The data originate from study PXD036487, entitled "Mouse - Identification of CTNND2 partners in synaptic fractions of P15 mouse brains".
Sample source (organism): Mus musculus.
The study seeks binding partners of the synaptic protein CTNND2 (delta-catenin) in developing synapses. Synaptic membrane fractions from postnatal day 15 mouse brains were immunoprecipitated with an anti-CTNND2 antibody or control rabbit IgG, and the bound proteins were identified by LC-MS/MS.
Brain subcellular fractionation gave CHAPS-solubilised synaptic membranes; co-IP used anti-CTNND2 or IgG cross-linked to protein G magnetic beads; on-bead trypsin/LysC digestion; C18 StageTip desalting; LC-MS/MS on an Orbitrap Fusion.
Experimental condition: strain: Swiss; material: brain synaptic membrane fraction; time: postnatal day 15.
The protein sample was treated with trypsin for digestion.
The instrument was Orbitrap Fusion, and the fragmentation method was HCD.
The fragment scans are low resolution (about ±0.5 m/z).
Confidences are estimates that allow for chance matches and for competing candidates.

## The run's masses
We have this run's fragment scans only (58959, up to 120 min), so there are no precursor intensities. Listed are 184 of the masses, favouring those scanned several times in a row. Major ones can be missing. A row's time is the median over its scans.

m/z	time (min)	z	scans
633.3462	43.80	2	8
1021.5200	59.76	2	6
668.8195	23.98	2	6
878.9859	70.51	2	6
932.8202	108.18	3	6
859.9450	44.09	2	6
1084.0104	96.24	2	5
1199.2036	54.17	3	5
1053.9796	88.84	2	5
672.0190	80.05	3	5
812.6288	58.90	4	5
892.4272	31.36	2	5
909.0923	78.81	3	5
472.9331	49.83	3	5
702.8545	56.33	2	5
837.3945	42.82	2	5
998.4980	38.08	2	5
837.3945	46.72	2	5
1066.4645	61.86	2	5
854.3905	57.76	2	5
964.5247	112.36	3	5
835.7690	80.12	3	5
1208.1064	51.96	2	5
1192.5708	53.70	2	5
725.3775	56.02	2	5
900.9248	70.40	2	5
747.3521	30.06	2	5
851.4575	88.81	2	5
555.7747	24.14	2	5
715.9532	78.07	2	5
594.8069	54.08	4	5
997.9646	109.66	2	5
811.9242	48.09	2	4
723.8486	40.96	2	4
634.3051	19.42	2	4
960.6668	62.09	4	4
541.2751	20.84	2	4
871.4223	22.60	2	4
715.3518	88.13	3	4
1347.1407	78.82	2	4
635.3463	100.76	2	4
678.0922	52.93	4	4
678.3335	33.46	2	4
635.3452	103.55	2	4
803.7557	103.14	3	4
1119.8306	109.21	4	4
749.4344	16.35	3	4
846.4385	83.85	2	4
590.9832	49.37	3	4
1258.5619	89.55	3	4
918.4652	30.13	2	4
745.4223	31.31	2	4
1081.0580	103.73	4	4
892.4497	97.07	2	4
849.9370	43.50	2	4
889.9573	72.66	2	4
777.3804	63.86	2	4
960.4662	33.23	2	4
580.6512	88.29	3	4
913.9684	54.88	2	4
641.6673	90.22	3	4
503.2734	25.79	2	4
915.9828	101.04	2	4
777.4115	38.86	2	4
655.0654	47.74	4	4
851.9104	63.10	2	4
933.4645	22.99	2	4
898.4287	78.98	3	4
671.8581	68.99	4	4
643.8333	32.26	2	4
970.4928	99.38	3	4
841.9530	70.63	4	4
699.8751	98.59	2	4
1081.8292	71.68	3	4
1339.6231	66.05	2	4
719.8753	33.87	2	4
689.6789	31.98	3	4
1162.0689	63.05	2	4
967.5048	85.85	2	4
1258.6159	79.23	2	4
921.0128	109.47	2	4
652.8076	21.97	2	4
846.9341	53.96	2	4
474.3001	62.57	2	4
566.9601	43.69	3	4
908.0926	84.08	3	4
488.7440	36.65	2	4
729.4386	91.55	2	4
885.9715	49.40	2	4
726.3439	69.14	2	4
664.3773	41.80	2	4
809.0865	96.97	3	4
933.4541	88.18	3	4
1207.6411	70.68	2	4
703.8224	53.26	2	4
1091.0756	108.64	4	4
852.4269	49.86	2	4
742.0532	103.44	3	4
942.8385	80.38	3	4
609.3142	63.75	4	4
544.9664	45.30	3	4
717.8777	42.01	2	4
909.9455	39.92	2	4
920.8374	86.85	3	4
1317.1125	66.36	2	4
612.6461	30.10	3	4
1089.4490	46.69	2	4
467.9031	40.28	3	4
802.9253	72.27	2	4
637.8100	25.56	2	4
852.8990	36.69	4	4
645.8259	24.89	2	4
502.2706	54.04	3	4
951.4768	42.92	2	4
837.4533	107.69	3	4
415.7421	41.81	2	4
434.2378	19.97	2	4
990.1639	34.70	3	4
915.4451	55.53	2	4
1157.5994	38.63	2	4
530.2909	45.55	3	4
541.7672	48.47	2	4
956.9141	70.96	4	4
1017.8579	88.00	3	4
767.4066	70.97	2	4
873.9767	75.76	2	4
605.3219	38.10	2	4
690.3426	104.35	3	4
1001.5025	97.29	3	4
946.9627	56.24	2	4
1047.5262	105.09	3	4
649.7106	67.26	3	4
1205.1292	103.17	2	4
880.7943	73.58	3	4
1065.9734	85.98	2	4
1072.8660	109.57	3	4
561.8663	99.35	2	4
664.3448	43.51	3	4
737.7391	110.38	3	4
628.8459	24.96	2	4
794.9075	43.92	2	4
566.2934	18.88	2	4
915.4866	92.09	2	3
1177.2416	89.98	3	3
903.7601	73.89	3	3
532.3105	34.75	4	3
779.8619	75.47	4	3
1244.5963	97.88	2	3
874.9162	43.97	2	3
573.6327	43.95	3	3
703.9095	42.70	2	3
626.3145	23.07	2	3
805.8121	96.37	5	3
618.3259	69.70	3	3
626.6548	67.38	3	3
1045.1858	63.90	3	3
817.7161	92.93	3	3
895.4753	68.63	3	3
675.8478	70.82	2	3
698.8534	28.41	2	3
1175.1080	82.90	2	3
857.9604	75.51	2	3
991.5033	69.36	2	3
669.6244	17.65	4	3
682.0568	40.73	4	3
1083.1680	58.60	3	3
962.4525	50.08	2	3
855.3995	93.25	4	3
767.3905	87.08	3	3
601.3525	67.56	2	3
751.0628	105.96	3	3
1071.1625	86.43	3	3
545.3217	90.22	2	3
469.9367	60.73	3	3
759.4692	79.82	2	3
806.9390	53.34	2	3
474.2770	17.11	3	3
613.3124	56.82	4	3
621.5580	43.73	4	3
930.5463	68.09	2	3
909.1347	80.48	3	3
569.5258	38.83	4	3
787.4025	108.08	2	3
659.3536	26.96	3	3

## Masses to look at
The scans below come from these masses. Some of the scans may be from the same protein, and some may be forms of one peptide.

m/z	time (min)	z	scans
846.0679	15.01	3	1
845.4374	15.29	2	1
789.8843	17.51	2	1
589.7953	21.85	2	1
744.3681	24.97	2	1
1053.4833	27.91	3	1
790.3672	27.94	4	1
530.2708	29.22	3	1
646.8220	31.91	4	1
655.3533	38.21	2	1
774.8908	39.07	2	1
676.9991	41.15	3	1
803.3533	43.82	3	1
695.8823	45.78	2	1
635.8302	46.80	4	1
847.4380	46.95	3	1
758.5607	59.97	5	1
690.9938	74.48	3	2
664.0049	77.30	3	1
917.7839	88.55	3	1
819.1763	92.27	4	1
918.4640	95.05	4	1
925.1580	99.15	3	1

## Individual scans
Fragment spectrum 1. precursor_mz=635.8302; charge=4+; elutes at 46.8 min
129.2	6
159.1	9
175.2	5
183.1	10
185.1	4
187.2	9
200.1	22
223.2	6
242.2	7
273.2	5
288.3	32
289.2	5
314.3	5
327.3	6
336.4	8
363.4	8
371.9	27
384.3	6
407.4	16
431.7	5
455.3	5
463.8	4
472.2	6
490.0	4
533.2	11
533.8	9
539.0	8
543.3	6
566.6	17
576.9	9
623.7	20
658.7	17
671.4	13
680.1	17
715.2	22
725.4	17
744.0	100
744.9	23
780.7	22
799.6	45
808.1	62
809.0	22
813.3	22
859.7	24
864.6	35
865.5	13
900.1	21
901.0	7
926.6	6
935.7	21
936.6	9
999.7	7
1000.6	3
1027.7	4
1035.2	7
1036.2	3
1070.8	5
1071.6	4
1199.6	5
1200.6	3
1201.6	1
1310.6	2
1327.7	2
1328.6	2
Suggested sequence: AQNSAAQAAIQGALNGPDHPPKDLR
ID confidence: 99%
From: Neuron navigator 3 (Nav3, Q80TN7)
Fragment matches: [(175.2, "y1 +R"), (288.3, "y2 +L"), (363.4, "y6^2"), (431.7, "y7^2 +H"), (566.6, "y10^2 +GPD"), (680.1, "y12^2 +LN"), (715.2, "y13^2 +A"), (744.0, "y14^2 +G"), (808.1, "y15^2 +Q"), (539.0, "y15^3"), (864.6, "y16^2 +I"), (576.9, "y16^3"), (900.1, "y17^2 +A"), (935.7, "y18^2 +A"), (999.7, "y19^2 +Q"), (1035.2, "y20^2 +A"), (1070.8, "y21^2 +A"), (200.1, "b2 +AQ"), (314.3, "b3 +N"), (472.2, "b5 +SA"), (543.3, "b6 +A"), (671.4, "b7 +Q"), (336.4, "b7^2"), (371.9, "b8^2 +A"), (813.3, "b9 +A"), (407.4, "b9^2"), (463.8, "b10^2 +I"), (183.1, "b2-NH3"), (725.4, "y6 or b8-NH3")]

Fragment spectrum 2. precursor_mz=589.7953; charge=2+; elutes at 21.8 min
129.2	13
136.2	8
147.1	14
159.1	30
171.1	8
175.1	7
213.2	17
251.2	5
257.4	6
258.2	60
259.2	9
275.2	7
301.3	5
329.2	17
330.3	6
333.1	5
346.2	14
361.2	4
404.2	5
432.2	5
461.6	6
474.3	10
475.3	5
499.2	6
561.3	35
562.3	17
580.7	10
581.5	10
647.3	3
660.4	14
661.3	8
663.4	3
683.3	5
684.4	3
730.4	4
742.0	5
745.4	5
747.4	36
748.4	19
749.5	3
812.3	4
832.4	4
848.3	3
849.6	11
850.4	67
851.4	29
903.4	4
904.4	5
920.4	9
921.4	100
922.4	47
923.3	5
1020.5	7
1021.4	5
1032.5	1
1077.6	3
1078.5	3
Suggested sequence: TGVACSVSQAQK
ID confidence: 99%
From: Large ribosomal subunit protein uL6 (Rpl9, P51410)
Fragment matches: [(147.1, "y1 +K"), (275.2, "y2 +Q"), (346.2, "y3 +A"), (474.3, "y4 +Q"), (561.3, "y5 +S"), (660.4, "y6 +V"), (747.4, "y7 +S"), (850.4, "y8 +C"), (921.4, "y9 +A"), (1020.5, "y10 +V"), (1077.6, "y11 +G"), (159.1, "b2 +TG"), (258.2, "b3 +V"), (329.2, "b4 +A"), (432.2, "b5 +C"), (1032.5, "b11"), (129.2, "y1-H2O"), (730.4, "y7-NH3"), (832.4, "y8-H2O"), (903.4, "y9-H2O"), (301.3, "a4"), (404.2, "a5"), (580.7, "parent-H2O^2"), (562.3, "y5 isotope"), (748.4, "y7 isotope"), (851.4, "y8 isotope"), (922.4, "y9 isotope"), (1021.4, "y10 isotope"), (1078.5, "y11 isotope")]

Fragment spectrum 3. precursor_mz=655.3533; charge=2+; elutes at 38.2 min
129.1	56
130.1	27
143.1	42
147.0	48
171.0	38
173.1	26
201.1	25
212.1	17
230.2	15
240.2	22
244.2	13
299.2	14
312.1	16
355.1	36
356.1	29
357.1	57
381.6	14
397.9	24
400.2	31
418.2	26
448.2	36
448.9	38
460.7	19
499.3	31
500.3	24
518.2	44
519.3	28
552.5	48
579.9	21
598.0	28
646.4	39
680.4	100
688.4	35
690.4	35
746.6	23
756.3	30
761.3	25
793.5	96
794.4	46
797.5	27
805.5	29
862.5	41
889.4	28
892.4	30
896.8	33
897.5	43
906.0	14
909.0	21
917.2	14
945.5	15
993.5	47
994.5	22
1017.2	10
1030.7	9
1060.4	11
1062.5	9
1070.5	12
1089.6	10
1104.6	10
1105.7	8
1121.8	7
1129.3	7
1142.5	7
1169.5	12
Suggested sequence: STQTVLPYTATK
ID confidence: 99%
From: Inhibitory synaptic factor 1 (Insyn1, Q8CD60)
Fragment matches: [(147.0, "y1 +K"), (680.4, "y6"), (793.5, "y7 +L"), (892.4, "y8 +V"), (993.5, "y9 +T"), (418.2, "b4"), (1062.5, "b10"), (129.1, "y1-H2O"), (230.2, "y2-H2O"), (1104.6, "y10-NH3"), (171.0, "b2-H2O"), (299.2, "b3-H2O"), (400.2, "b4-H2O"), (499.3, "b5-H2O"), (646.4, "parent-H2O^2"), (794.4, "y7 isotope"), (994.5, "y9 isotope"), (1105.7, "y10-NH3 isotope")]

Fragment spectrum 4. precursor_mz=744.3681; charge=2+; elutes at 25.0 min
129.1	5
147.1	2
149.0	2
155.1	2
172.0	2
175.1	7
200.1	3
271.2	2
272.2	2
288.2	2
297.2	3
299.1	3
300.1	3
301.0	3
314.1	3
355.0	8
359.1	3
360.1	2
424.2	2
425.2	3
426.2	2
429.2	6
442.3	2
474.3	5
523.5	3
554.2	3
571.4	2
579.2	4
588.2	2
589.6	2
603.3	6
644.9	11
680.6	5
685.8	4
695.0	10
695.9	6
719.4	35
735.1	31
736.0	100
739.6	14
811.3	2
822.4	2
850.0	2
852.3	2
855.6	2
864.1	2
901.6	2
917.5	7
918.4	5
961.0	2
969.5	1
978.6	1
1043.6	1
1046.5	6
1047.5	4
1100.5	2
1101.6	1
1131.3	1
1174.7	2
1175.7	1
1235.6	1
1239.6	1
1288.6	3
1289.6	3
Suggested sequence: QANQEEGKEWLR
ID confidence: 99%
From: Neuron navigator 3 (Nav3, Q80TN7)
Fragment matches: [(175.1, "y1 +R"), (288.2, "y2 +L"), (474.3, "y3 +W"), (603.3, "y4 +E"), (917.5, "y7 +EGK"), (1046.5, "y8 +E"), (1174.7, "y9 +Q"), (1288.6, "y10 +N"), (644.9, "y10^2"), (680.6, "y11^2 +A"), (200.1, "b2 +QA"), (314.1, "b3 +N"), (271.2, "y2-NH3"), (297.2, "b3-NH3"), (424.2, "b4-H2O"), (425.2, "b4-NH3"), (554.2, "b5-NH3"), (172.0, "a2"), (735.1, "parent-H2O^2"), (1047.5, "y8 isotope"), (1175.7, "y9 isotope"), (1289.6, "y10 isotope")]

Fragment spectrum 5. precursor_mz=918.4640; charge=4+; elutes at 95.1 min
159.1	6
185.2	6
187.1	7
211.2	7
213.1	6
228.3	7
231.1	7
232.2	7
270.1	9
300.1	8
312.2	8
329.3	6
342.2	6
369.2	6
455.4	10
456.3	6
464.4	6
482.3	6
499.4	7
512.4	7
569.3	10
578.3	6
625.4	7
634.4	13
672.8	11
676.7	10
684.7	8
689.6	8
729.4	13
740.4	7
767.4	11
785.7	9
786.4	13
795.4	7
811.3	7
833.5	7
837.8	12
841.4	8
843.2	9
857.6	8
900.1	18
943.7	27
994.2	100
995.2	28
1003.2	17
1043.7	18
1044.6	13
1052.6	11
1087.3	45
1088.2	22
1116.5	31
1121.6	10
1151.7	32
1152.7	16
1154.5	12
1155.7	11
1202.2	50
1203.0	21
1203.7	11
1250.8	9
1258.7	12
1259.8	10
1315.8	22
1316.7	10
Suggested sequence: QSLGLSLNNLNITESVTSDILLDDTGDATGHKDGR at M+1
ID confidence: 98%
From: Neuron navigator 3 (Nav3, Q80TN7)
Fragment matches: [(841.4, "y8"), (672.8, "y13^2"), (729.4, "y14^2 +L"), (900.1, "y17^2 +DIL"), (943.7, "y18^2 +S"), (1043.7, "y20^2 +VT"), (1087.3, "y21^2 +S"), (1151.7, "y22^2 +E"), (1202.2, "y23^2 +T"), (1258.7, "y24^2 +I"), (1315.8, "y25^2 +N"), (329.3, "b3 +QSL"), (499.4, "b5 +GL"), (1154.5, "b11"), (634.4, "b12^2 +I"), (312.2, "b3-NH3"), (369.2, "b4-NH3"), (482.3, "b5-NH3"), (569.3, "b6-NH3"), (795.4, "b8-H2O"), (994.2, "y19^2 or b19^2")]

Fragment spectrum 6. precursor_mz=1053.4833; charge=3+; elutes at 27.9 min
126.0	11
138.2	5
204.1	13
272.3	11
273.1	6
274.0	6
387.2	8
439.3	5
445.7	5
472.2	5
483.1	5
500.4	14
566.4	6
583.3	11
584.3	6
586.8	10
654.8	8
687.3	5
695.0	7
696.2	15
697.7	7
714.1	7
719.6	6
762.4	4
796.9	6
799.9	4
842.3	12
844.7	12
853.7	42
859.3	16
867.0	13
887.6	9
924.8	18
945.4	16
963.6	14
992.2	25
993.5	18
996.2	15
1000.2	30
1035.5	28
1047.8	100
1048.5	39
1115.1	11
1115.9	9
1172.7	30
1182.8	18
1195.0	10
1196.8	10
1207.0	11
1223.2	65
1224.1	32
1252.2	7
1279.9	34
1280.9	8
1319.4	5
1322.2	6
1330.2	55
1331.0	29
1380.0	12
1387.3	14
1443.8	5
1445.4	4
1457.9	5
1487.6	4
Suggested sequence: ANSNLTLTDTEHENTETDHPSSLQNHPR
ID confidence: 90%
From: Teneurin-4 (Tenm4, Q3UHK6)
Fragment matches: [(272.3, "y2 +PR"), (1035.5, "y9"), (1172.7, "y10 +H"), (586.8, "y10^2"), (695.0, "y12^2 +TD"), (867.0, "y15^2 +NTE"), (1000.2, "y17^2 +HE"), (1115.1, "y19^2 +TE"), (1223.2, "y21^2 +TD"), (1279.9, "y22^2 +L"), (853.7, "y22^3"), (1330.2, "y23^2 +T"), (924.8, "y24^3 +L"), (1443.8, "y25^2 +N"), (1487.6, "y26^2 +S"), (992.2, "y26^3"), (387.2, "b4"), (500.4, "b5 +L"), (714.1, "b13^2"), (583.3, "b6-H2O"), (1047.8, "parent-H2O^3")]

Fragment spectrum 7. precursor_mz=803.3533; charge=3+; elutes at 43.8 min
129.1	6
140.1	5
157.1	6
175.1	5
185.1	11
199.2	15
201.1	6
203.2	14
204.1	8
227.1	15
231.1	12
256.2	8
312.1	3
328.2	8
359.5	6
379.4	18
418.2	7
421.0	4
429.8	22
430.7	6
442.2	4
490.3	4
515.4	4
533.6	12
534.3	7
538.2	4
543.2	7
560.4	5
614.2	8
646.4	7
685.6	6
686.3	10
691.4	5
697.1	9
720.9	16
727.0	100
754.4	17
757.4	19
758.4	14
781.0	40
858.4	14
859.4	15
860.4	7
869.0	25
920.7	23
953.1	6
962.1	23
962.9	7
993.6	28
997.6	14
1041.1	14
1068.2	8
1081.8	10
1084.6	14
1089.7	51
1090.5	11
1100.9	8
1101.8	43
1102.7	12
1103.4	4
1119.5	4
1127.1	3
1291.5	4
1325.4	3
Suggested sequence: TEPSAWTQDTGDTNAN[Deamidated]GKDWGR
ID confidence: 90%
Next best: TEPSAWTQDTGDTN[Deamidated]ANGKDWGR (10%)
From: Protein LYRIC (Mtdh, Q80WJ7)
Fragment matches (best match): [(175.1, "y1 +R"), (418.2, "y3 +WG"), (1119.5, "y10"), (560.4, "y10^2"), (1291.5, "y12 +GD"), (646.4, "y12^2"), (697.1, "y13^2 +T"), (754.4, "y14^2 +D"), (869.0, "y16^2 +TQ"), (962.1, "y17^2 +W"), (997.6, "y18^2 +A"), (1041.1, "y19^2 +S"), (1089.7, "y20^2 +P"), (727.0, "y20^3"), (231.1, "b2 +TE"), (328.2, "b3 +P"), (157.1, "y1-H2O"), (515.4, "y4-H2O"), (953.1, "y17-H2O^2"), (203.2, "a2")]

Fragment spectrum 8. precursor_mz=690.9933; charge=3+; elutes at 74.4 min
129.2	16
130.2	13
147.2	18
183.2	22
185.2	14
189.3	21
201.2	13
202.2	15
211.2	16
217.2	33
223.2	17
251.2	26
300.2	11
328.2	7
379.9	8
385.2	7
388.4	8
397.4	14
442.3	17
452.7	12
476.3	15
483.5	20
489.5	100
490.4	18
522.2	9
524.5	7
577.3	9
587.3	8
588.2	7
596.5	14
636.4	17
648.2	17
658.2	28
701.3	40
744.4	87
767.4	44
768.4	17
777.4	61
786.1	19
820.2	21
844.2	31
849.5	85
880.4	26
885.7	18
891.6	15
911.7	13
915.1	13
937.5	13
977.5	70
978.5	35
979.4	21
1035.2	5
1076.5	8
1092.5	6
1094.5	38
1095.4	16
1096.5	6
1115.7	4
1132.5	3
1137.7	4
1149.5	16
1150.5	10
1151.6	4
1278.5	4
Suggested sequence: HIPQTDTEGDPLMNMLMK
ID confidence: 99%
From: Neuron navigator 3 (Nav3, Q80TN7)
Fragment matches: [(147.2, "y1 +K"), (522.2, "y4 +MLM"), (636.4, "y5 +N"), (767.4, "y6 +M"), (880.4, "y7 +L"), (977.5, "y8 +P"), (489.5, "y8^2"), (1092.5, "y9 +D"), (1149.5, "y10 +G"), (1278.5, "y11 +E"), (251.2, "b2 +HI"), (476.3, "b4 +PQ"), (577.3, "b5 +T"), (397.4, "b7^2 +DT"), (1094.5, "b10 +EGD"), (596.5, "b11^2 +P"), (129.2, "y1-H2O"), (1132.5, "y10-NH3"), (1076.5, "b10-H2O"), (587.3, "b11-H2O^2"), (223.2, "a2"), (768.4, "y6 isotope"), (978.5, "y8 isotope"), (1095.4, "b10 isotope"), (1150.5, "y10 isotope")]

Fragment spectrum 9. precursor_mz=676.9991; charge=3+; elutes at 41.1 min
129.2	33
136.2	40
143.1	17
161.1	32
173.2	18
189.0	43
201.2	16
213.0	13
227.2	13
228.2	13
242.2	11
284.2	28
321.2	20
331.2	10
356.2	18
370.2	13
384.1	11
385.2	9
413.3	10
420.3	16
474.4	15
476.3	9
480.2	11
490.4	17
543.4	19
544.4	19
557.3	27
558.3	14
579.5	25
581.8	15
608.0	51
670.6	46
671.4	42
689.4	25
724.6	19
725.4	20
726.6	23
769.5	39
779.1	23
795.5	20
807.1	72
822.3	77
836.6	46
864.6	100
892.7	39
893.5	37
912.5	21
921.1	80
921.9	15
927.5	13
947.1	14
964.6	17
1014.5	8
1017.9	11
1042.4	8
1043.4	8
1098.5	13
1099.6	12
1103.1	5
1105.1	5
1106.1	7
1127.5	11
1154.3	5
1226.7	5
Suggested sequence: TSLDGSQNQDDVVLHVSSK
ID confidence: 99%
From: Neuron navigator 3 (Nav3, Q80TN7)
Fragment matches: [(321.2, "y3 +SSK"), (420.3, "y4 +V"), (557.3, "y5 +H"), (670.6, "y6 +L"), (769.5, "y7 +V"), (1098.5, "y10 +DDV"), (1226.7, "y11 +Q"), (490.4, "y13^3 +QN"), (807.1, "y15^2 +GS"), (864.6, "y16^2 +D"), (921.1, "y17^2 +L"), (964.6, "y18^2 +S"), (189.0, "b2 +TS"), (474.4, "b5 +LDG"), (689.4, "b7 +SQ"), (129.2, "y1-H2O"), (284.2, "b3-H2O"), (543.4, "b6-H2O"), (161.1, "a2")]

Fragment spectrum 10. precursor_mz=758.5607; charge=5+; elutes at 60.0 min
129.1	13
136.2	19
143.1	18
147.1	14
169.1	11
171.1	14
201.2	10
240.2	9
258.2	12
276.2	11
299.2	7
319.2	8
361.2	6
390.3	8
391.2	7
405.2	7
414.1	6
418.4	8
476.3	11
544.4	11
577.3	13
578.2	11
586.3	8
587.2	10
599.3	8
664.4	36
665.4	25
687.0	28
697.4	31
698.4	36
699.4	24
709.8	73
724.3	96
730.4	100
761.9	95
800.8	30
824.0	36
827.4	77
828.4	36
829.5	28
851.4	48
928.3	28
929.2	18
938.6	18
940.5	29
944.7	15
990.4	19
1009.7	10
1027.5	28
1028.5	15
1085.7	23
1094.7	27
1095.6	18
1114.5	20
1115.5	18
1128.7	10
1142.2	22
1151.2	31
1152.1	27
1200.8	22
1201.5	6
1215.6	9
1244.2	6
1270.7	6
Suggested sequence: AVSHSGSFRDSMEEVHGSSLSLVSSTSSLYSTAEEK
ID confidence: 99%
From: Neuron navigator 3 (Nav3, Q80TN7)
Fragment matches: [(147.1, "y1 +K"), (276.2, "y2 +E"), (405.2, "y3 +E"), (476.3, "y4 +A"), (577.3, "y5 +T"), (664.4, "y6 +S"), (827.4, "y7 +Y"), (414.1, "y7^2"), (940.5, "y8 +L"), (1027.5, "y9 +S"), (1114.5, "y10 +S"), (1215.6, "y11 +T"), (724.3, "y21^3"), (171.1, "b2 +AV"), (258.2, "b3 +S"), (1094.7, "b21^2"), (730.4, "b21^3"), (1151.2, "b22^2 +L"), (1200.8, "b23^2 +V"), (1244.2, "b24^2 +S"), (129.1, "y1-H2O"), (240.2, "b3-H2O"), (1142.2, "b22-H2O^2"), (143.1, "a2"), (1085.7, "y21^2 or b21-H2O^2"), (136.2, "imm Y"), (828.4, "y7 isotope"), (1028.5, "y9 isotope"), (1115.5, "y10 isotope")]

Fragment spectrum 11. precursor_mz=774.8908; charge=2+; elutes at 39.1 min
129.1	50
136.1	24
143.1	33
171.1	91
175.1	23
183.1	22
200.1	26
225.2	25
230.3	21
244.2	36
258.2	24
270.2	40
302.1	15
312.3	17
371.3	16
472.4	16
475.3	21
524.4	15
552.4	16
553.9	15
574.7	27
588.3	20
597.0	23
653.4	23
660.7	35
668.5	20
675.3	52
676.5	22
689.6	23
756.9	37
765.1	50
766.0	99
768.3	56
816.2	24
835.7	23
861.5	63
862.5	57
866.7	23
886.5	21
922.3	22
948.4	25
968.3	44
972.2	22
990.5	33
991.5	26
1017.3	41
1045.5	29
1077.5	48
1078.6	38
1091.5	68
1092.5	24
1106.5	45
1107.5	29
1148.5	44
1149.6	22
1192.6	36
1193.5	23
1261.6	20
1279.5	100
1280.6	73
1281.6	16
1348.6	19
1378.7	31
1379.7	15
Suggested sequence: VAVSDSESVSLSGSPK
ID confidence: 99%
From: Neuron navigator 3 (Nav3, Q80TN7)
Fragment matches: [(244.2, "y2 +PK"), (475.3, "y5 +SGS"), (588.3, "y6 +L"), (675.3, "y7 +S"), (861.5, "y9 +SV"), (990.5, "y10 +E"), (1077.5, "y11 +S"), (1192.6, "y12 +D"), (597.0, "y12^2"), (1279.5, "y13 +S"), (1378.7, "y14 +V"), (171.1, "b2 +VA"), (270.2, "b3 +V"), (472.4, "b5 +SD"), (129.1, "y1-H2O"), (371.3, "y4-NH3"), (1261.6, "y13-H2O"), (143.1, "a2"), (766.0, "parent-H2O^2"), (676.5, "y7 isotope"), (991.5, "y10 isotope"), (1078.6, "y11 isotope"), (1193.5, "y12 isotope"), (1280.6, "y13 isotope"), (1379.7, "y14 isotope")]

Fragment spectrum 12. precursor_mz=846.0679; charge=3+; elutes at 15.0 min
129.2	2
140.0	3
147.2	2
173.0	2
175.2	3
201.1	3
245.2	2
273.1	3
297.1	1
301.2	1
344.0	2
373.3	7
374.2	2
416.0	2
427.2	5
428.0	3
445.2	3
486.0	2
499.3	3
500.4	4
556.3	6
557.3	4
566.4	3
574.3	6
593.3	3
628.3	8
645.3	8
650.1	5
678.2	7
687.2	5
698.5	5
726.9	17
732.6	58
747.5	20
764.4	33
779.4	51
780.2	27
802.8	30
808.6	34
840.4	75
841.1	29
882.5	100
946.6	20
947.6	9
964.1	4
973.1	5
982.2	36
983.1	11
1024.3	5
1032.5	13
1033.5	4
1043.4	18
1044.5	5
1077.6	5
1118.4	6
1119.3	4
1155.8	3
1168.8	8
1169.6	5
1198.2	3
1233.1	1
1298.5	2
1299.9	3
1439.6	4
Suggested sequence: AETGNTAKPARPPSDSSSTASSSSSR
ID confidence: 90%
From: Neuron navigator 3 (Nav3, Q80TN7)
Fragment matches: [(1043.4, "y11"), (1439.6, "y15"), (882.5, "y18^2 +PAR"), (946.6, "y19^2 +K"), (982.2, "y20^2 +A"), (1032.5, "y21^2 +T"), (726.9, "y22^3 +N"), (1168.8, "y24^2 +TG"), (779.4, "y24^3"), (201.1, "b2 +AE"), (574.3, "b6"), (645.3, "b7 +A"), (747.5, "b15^2"), (964.1, "b20^2"), (593.3, "y6-NH3"), (764.4, "y8-H2O"), (628.3, "b7-NH3"), (173.0, "a2"), (445.2, "a5"), (840.4, "parent-H2O^3"), (1044.5, "y11 isotope")]

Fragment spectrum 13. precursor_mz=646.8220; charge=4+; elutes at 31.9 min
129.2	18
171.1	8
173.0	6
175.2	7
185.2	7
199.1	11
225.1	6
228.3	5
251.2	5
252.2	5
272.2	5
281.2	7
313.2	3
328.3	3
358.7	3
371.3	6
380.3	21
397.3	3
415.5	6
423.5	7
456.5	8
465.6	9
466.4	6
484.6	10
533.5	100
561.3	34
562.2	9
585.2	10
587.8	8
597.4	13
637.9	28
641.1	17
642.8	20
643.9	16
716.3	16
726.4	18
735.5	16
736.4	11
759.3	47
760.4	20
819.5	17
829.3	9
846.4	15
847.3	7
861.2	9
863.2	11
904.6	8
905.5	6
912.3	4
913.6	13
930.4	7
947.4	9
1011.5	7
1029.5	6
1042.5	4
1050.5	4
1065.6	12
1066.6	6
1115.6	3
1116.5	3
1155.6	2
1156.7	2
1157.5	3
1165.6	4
Suggested sequence: HSATSTMLTVKQPSPATSPTPSSDR
ID confidence: 99%
From: Neuron navigator 3 (Nav3, Q80TN7)
Fragment matches: [(175.2, "y1 +R"), (561.3, "y5"), (281.2, "y5^2"), (759.3, "y7 +PT"), (380.3, "y7^2"), (846.4, "y8 +S"), (947.4, "y9 +T"), (1115.6, "y11 +PA"), (225.1, "b2 +HS"), (397.3, "b4 +AT"), (199.1, "b4^2"), (585.2, "b6 +ST"), (716.3, "b7 +M"), (358.7, "b7^2"), (829.3, "b8 +L"), (1029.5, "b10 +TV"), (1157.5, "b11 +K"), (735.5, "b14^2 +QPS"), (913.6, "b18^2"), (1011.5, "b10-H2O"), (726.4, "b14-H2O^2"), (904.6, "b18-H2O^2"), (562.2, "y5 isotope"), (760.4, "y7 isotope"), (847.3, "y8 isotope")]

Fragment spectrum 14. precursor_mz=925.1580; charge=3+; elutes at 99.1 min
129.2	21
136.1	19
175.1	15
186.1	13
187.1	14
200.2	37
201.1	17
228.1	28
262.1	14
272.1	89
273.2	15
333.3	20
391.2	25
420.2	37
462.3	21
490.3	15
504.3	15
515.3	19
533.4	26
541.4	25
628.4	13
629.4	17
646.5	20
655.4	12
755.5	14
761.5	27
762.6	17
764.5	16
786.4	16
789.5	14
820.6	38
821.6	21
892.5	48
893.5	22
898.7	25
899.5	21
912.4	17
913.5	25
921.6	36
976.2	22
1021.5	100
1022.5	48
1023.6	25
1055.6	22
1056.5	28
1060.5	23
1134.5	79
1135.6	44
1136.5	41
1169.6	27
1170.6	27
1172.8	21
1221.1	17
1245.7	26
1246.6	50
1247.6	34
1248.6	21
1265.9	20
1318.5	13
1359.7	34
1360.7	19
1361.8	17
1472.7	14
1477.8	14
Suggested sequence: NLGKQPFLGTLQDNLIEMDILSASR
ID confidence: 99%
From: Teneurin-4 (Tenm4, Q3UHK6)
Fragment matches: [(175.1, "y1 +R"), (262.1, "y2 +S"), (333.3, "y3 +A"), (420.2, "y4 +S"), (533.4, "y5 +L"), (646.5, "y6 +I"), (761.5, "y7 +D"), (892.5, "y8 +M"), (1021.5, "y9 +E"), (1134.5, "y10 +I"), (228.1, "b2 +NL"), (541.4, "b5 +GKQ"), (898.7, "b8 +PFL"), (1056.5, "b10 +GT"), (1169.6, "b11 +L"), (820.6, "b15^2"), (1221.1, "b22^2"), (515.3, "y5-H2O"), (628.4, "y6-H2O"), (629.4, "y6-NH3"), (1055.6, "b19-H2O^2"), (200.2, "a2"), (762.6, "y7 isotope"), (893.5, "y8 isotope"), (1022.5, "y9 isotope"), (1135.6, "y10 isotope")]

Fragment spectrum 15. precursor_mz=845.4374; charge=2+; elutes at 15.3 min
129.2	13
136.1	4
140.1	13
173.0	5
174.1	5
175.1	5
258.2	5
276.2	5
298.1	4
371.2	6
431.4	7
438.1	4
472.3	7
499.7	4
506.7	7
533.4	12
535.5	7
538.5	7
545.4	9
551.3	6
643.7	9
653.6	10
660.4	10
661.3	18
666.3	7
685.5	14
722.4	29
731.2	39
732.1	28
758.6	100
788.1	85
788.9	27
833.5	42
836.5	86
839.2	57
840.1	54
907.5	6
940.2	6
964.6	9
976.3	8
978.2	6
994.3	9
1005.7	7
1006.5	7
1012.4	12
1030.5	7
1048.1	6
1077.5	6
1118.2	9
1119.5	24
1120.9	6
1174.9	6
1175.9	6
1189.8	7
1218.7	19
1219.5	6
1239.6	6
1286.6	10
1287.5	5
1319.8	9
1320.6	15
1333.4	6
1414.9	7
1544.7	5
Suggested sequence: SSPVTVNQTDKEKEK
ID confidence: 99%
From: Neuron navigator 3 (Nav3, Q80TN7)
Fragment matches: [(276.2, "y2 +EK"), (533.4, "y4 +EK"), (661.3, "y5 +K"), (1005.7, "y8 +QTD"), (1119.5, "y9 +N"), (1218.7, "y10 +V"), (1319.8, "y11 +T"), (660.4, "y11^2"), (758.6, "y13^2 +PV"), (175.1, "b2 +SS"), (371.2, "b4 +PV"), (472.3, "b5 +T"), (685.5, "b7 +VN"), (1286.6, "b12"), (1414.9, "b13 +K"), (129.2, "y1-H2O"), (258.2, "y2-H2O"), (551.3, "y9-H2O^2"), (1012.4, "b10-NH3"), (836.5, "parent-H2O^2"), (1219.5, "y10 isotope"), (1287.5, "b12 isotope")]

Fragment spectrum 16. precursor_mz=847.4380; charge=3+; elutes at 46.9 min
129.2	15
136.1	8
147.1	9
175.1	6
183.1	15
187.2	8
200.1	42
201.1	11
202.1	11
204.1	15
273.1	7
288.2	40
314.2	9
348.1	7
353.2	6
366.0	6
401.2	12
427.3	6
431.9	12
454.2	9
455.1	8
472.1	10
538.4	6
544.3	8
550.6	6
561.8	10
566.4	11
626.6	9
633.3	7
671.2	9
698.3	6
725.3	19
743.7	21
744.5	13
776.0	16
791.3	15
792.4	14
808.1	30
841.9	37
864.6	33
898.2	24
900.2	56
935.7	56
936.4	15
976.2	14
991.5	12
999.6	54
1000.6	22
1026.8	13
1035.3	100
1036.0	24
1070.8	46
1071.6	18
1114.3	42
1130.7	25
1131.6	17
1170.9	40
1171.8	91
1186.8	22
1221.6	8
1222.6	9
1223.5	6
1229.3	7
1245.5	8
The same neutral mass as scan 1, at another charge and at about the same time. Recurring here: that scan's y14^2, y15^2, y16^2, y17^2, y18^2, y19^2, y20^2 and y21^2.
Suggested sequence: AQNSAAQAAIQGALNGPDHPPKDLR
ID confidence: 99%
From: Neuron navigator 3 (Nav3, Q80TN7)
Fragment matches: [(175.1, "y1 +R"), (288.2, "y2 +L"), (431.9, "y7^2"), (566.4, "y10^2 +GPD"), (1245.5, "y11 +N"), (743.7, "y14^2 +GAL"), (808.1, "y15^2 +Q"), (864.6, "y16^2 +I"), (900.2, "y17^2 +A"), (935.7, "y18^2 +A"), (999.6, "y19^2 +Q"), (1035.3, "y20^2 +A"), (1070.8, "y21^2 +A"), (1114.3, "y22^2 +S"), (1170.9, "y23^2 +N"), (200.1, "b2 +AQ"), (314.2, "b3 +N"), (401.2, "b4 +S"), (472.1, "b5 +A"), (183.1, "b2-NH3"), (454.2, "b5-H2O"), (725.3, "y6 or b8-NH3")]

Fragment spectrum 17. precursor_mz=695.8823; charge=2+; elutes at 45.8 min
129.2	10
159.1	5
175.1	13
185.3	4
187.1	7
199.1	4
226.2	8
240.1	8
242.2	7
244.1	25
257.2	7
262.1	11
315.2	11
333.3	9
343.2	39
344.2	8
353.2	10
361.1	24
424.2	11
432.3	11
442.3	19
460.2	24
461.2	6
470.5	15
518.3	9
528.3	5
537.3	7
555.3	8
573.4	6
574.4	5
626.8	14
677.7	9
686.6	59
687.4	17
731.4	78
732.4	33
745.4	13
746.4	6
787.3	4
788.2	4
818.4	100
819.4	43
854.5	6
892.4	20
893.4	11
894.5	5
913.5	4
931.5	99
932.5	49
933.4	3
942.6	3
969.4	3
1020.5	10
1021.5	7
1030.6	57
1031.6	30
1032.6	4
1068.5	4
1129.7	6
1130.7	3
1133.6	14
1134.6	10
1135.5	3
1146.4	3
Suggested sequence: SSSVVLSPSTSLAR
ID confidence: 99%
From: Neuron navigator 3 (Nav3, Q80TN7)
Fragment matches: [(731.4, "y7"), (818.4, "y8 +S"), (931.5, "y9 +L"), (1030.6, "y10 +V"), (1129.7, "y11 +V"), (262.1, "b3 +SSS"), (361.1, "b4 +V"), (460.2, "b5 +V"), (573.4, "b6 +L"), (913.5, "y9-H2O"), (244.1, "b3-H2O"), (343.2, "b4-H2O"), (442.3, "b5-H2O"), (555.3, "b6-H2O"), (432.3, "a5"), (175.1, "b2 or y1"), (686.6, "parent-H2O^2"), (461.2, "b5 isotope"), (732.4, "y7 isotope"), (819.4, "y8 isotope"), (932.5, "y9 isotope"), (1031.6, "y10 isotope"), (1130.7, "y11 isotope")]

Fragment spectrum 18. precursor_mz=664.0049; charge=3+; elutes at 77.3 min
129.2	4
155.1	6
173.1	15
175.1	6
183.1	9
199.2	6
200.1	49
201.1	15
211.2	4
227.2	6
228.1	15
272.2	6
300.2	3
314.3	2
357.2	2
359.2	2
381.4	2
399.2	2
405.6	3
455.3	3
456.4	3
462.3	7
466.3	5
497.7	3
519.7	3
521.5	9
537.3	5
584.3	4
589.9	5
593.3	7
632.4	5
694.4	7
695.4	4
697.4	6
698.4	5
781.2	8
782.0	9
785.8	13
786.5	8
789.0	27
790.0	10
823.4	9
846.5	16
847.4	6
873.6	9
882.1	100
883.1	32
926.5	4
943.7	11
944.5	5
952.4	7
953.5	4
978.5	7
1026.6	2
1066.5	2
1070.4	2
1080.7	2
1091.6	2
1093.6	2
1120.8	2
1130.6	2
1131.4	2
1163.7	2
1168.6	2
Suggested sequence: NIADLRQNLEETMSSLR
ID confidence: 99%
From: Neuron navigator 3 (Nav3, Q80TN7)
Fragment matches: [(175.1, "y1 +R"), (462.3, "y4 +SSL"), (593.3, "y5 +M"), (694.4, "y6 +T"), (823.4, "y7 +E"), (952.4, "y8 +E"), (789.0, "y13^2"), (846.5, "y14^2 +D"), (882.1, "y15^2 +A"), (228.1, "b2 +NI"), (519.7, "b9^2"), (584.3, "b10^2 +E"), (357.2, "y3-H2O"), (211.2, "b2-NH3"), (200.1, "a2"), (695.4, "y6 isotope"), (953.5, "y8 isotope")]

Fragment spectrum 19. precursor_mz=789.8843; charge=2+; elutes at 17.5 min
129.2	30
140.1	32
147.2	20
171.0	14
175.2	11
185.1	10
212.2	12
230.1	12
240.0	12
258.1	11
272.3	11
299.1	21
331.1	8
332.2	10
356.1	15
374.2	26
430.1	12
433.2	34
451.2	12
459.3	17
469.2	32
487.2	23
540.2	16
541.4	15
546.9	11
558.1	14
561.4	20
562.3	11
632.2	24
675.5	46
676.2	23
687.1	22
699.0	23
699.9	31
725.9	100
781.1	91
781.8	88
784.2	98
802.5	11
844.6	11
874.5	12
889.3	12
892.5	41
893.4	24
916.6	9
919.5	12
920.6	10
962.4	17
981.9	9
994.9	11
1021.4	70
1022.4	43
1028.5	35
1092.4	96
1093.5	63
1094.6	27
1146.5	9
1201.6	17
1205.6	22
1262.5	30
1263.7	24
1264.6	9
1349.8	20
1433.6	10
Suggested sequence: GATSGLAEDSEKTGQK
ID confidence: 99%
From: Neuron navigator 3 (Nav3, Q80TN7)
Fragment matches: [(147.2, "y1 +K"), (332.2, "y3 +GQ"), (433.2, "y4 +T"), (561.4, "y5 +K"), (892.5, "y8 +DSE"), (1021.4, "y9 +E"), (1092.4, "y10 +A"), (546.9, "y10^2"), (1205.6, "y11 +L"), (1262.5, "y12 +G"), (632.2, "y12^2"), (675.5, "y13^2 +S"), (725.9, "y14^2 +T"), (230.1, "b3 +GAT"), (374.2, "b5 +SG"), (487.2, "b6 +L"), (558.1, "b7 +A"), (889.3, "b10 +EDS"), (1146.5, "b12 +EK"), (258.1, "y2-NH3"), (212.2, "b3-H2O"), (299.1, "b4-H2O"), (356.1, "b5-H2O"), (469.2, "b6-H2O"), (540.2, "b7-H2O"), (784.2, "b9-H2O"), (459.3, "a6"), (781.1, "parent-H2O^2"), (781.8, "parent-NH3^2"), (893.4, "y8 isotope"), (1022.4, "y9 isotope"), (1093.5, "y10 isotope"), (1263.7, "y12 isotope")]

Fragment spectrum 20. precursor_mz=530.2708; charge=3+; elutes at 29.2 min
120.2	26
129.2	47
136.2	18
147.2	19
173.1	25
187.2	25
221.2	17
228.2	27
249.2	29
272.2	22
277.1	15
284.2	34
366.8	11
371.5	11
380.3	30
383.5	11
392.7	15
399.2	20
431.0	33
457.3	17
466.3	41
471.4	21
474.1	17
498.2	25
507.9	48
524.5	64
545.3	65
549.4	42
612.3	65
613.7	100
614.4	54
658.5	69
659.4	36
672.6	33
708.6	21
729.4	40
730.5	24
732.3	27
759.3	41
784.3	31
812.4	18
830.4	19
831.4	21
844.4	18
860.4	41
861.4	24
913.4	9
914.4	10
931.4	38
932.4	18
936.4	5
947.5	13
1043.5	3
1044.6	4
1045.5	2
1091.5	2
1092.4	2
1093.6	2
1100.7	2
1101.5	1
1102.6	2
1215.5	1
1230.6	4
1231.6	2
Suggested sequence: KTEDAIATFNVDHK
ID confidence: 99%
From: Neuron navigator 3 (Nav3, Q80TN7)
Fragment matches: [(147.2, "y1 +K"), (284.2, "y2 +H"), (399.2, "y3 +D"), (498.2, "y4 +V"), (612.3, "y5 +N"), (759.3, "y6 +F"), (380.3, "y6^2"), (860.4, "y7 +T"), (431.0, "y7^2"), (931.4, "y8 +A"), (466.3, "y8^2"), (1044.6, "y9 +I"), (1230.6, "y11 +DA"), (474.1, "b4"), (545.3, "b5 +A"), (658.5, "b6 +I"), (729.4, "b7 +A"), (830.4, "b8 +T"), (1091.5, "b10 +FN"), (129.2, "y1-H2O"), (913.4, "y8-H2O"), (914.4, "y8-NH3"), (812.4, "b8-H2O"), (457.3, "y8-H2O^2 or b4-NH3"), (524.5, "parent-H2O^3"), (120.2, "imm F"), (659.4, "b6 isotope"), (730.5, "b7 isotope"), (861.4, "y7 isotope"), (932.4, "y8 isotope"), (1045.5, "y9 isotope"), (1092.4, "b10 isotope"), (1231.6, "y11 isotope")]

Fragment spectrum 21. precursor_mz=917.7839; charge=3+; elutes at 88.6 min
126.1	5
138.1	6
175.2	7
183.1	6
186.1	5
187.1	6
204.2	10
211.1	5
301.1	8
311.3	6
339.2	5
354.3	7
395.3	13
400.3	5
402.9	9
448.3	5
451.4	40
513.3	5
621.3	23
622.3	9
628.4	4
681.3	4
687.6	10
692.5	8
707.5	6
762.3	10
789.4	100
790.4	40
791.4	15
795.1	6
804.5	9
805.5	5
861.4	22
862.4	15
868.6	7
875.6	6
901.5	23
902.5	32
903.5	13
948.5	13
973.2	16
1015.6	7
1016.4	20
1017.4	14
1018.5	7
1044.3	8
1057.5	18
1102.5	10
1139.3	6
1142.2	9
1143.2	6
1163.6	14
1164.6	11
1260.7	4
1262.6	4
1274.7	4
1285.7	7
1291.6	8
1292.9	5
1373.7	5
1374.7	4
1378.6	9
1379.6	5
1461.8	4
Suggested sequence: YHFSNLVSPTNLSQFNLPAPSMMR
ID confidence: 99%
From: Neuron navigator 3 (Nav3, Q80TN7)
Fragment matches: [(175.2, "y1 +R"), (621.3, "y5"), (311.3, "y5^2"), (692.5, "y6 +A"), (789.4, "y7 +P"), (395.3, "y7^2"), (1016.4, "y9 +NL"), (1163.6, "y10 +F"), (1291.6, "y11 +Q"), (1378.6, "y12 +S"), (301.1, "b2 +YH"), (448.3, "b3 +F"), (762.3, "b6 +SNL"), (861.4, "b7 +V"), (948.5, "b8 +S"), (1260.7, "b11 +PTN"), (1373.7, "b12 +L"), (687.6, "b12^2"), (868.6, "b15^2 +SQF"), (1274.7, "y11-NH3"), (1285.7, "y23-H2O^2"), (973.2, "b17-H2O^2"), (902.5, "y8 or y16^2"), (1057.5, "b19-NH3^2 or b19-H2O^2"), (622.3, "y5 isotope"), (790.4, "y7 isotope"), (862.4, "b7 isotope"), (1017.4, "y9 isotope"), (1164.6, "y10 isotope"), (1374.7, "b12 isotope"), (1379.6, "y12 isotope")]

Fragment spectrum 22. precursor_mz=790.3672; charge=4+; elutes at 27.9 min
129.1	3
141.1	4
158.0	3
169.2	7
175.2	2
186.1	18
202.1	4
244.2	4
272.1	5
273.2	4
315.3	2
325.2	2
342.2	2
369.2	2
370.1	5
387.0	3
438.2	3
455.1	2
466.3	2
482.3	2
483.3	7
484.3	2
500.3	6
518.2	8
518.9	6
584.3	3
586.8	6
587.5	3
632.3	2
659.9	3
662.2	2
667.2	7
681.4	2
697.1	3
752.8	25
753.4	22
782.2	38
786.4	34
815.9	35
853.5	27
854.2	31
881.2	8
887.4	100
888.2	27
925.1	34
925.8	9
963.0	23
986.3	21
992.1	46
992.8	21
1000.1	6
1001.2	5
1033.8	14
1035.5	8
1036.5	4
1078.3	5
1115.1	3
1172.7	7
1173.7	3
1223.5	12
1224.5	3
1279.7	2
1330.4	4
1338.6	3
The same neutral mass as scan 6, at another charge and at about the same time. The peaks in common include that scan's y9, y17^2, y19^2, y21^2, y22^3, y23^2, y24^3 and y26^3.
Suggested sequence: ANSNLTLTDTEHENTETDHPSSLQNHPR
ID confidence: 90%
From: Teneurin-4 (Tenm4, Q3UHK6)
Fragment matches: [(175.2, "y1 +R"), (272.1, "y2 +P"), (1035.5, "y9"), (518.2, "y9^2"), (1000.1, "y17^2"), (1115.1, "y19^2 +TE"), (782.2, "y20^3 +D"), (1223.5, "y21^2 +T"), (815.9, "y21^3"), (853.5, "y22^3 +L"), (1330.4, "y23^2 +T"), (887.4, "y23^3"), (925.1, "y24^3 +L"), (963.0, "y25^3 +N"), (992.1, "y26^3 +S"), (186.1, "b2 +AN"), (387.0, "b4 +SN"), (500.3, "b5 +L"), (881.2, "y23-H2O^3"), (169.2, "b2-NH3"), (369.2, "b4-H2O"), (370.1, "b4-NH3"), (482.3, "b5-H2O"), (483.3, "b5-NH3"), (584.3, "b6-NH3"), (484.3, "b5-NH3 isotope"), (1036.5, "y9 isotope")]

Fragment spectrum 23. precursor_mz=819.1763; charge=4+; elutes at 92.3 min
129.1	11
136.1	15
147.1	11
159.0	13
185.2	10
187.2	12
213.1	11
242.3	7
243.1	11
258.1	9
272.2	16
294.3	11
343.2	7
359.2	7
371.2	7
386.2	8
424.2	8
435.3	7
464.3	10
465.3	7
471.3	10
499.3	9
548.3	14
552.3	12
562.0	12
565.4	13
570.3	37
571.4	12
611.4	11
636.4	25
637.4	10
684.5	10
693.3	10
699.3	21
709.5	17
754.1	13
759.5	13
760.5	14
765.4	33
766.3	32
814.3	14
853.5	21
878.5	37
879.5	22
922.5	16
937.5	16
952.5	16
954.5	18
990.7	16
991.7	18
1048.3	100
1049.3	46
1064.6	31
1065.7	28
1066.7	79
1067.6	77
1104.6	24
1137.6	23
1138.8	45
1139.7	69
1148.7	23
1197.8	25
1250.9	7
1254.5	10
Suggested sequence: IPSHLPEYTTDLRLN[Deamidated]DNDISVLEATGIFK at M+1
ID confidence: 30%
Next best: IPSHLPEYTTDLRLNDNDISVLEATGIFK at M+2 (30%); IPSHLPEYTTDLRLNDN[Deamidated]DISVLEATGIFK at M+1 (25%)
From: Slit homolog 3 protein (Slit3, Q9WVB4)
Fragment matches (best match): [(147.1, "y1 +K"), (294.3, "y2 +F"), (464.3, "y4 +GI"), (565.4, "y5 +T"), (636.4, "y6 +A"), (765.4, "y7 +E"), (878.5, "y8 +L"), (1064.6, "y10 +SV"), (435.3, "b4"), (548.3, "b5 +L"), (937.5, "b8 +PEY"), (570.3, "b10^2 +TT"), (684.5, "b12^2 +DL"), (1148.7, "b20^2"), (129.1, "y1-H2O"), (1139.7, "b10 or b20-H2O^2"), (1254.5, "b11 or b22^2"), (136.1, "imm Y"), (637.4, "y6 isotope"), (879.5, "y8 isotope")]

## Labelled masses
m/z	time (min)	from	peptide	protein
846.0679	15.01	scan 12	AETGNTAKPARPPSDSSSTASSSSSR	Nav3
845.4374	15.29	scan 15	SSPVTVNQTDKEKEK	Nav3
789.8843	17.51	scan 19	GATSGLAEDSEKTGQK	Nav3
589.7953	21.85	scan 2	TGVACSVSQAQK	Rpl9
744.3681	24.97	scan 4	QANQEEGKEWLR	Nav3
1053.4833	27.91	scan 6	ANSNLTLTDTEHENTETDHPSSLQNHPR	Tenm4
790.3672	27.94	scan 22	ANSNLTLTDTEHENTETDHPSSLQNHPR	Tenm4
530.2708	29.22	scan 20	KTEDAIATFNVDHK	Nav3
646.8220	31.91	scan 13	HSATSTMLTVKQPSPATSPTPSSDR	Nav3
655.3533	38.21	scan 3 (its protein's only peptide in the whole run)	STQTVLPYTATK	Insyn1 (rests on one peptide)
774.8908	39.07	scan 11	VAVSDSESVSLSGSPK	Nav3
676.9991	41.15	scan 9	TSLDGSQNQDDVVLHVSSK	Nav3
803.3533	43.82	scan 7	TEPSAWTQDTGDTNAN[Deamidated]GKDWGR (site uncertain)	Mtdh
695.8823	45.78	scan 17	SSSVVLSPSTSLAR	Nav3
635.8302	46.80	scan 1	AQNSAAQAAIQGALNGPDHPPKDLR	Nav3
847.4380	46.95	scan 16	AQNSAAQAAIQGALNGPDHPPKDLR	Nav3
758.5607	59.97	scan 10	AVSHSGSFRDSMEEVHGSSLSLVSSTSSLYSTAEEK	Nav3
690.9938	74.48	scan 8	HIPQTDTEGDPLMNMLMK	Nav3
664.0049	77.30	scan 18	NIADLRQNLEETMSSLR	Nav3
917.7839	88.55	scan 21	YHFSNLVSPTNLSQFNLPAPSMMR	Nav3
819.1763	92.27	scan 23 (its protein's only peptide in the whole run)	IPSHLPEYTTDLRLN[Deamidated]DNDISVLEATGIFK at M+1 (uncertain)	Slit3 (rests on one peptide)
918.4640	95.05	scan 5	QSLGLSLNNLNITESVTSDILLDDTGDATGHKDGR at M+1	Nav3
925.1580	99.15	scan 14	NLGKQPFLGTLQDNLIEMDILSASR	Tenm4

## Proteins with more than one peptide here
- Scans 1, 4, 5, 8, 9, 10, 11, 12, 13, 15, 16, 17, 18, 19, 20 and 21: 15 peptides of Neuron navigator 3 (Nav3, Q80TN7). These scans cover residues 341-365, 689-705, 964-979, 1115-1133, 1192-1222, 1274-1287, 1437-1448, 1478-1501, 1533-1568, 1642-1666, 1828-1888, 2055-2068 and 2309-2326 of its 2359 residues.
- Scans 6, 14 and 22: 2 peptides of Teneurin-4 (Tenm4, Q3UHK6). These scans cover residues 148-175 and 251-275 of its 2771 residues.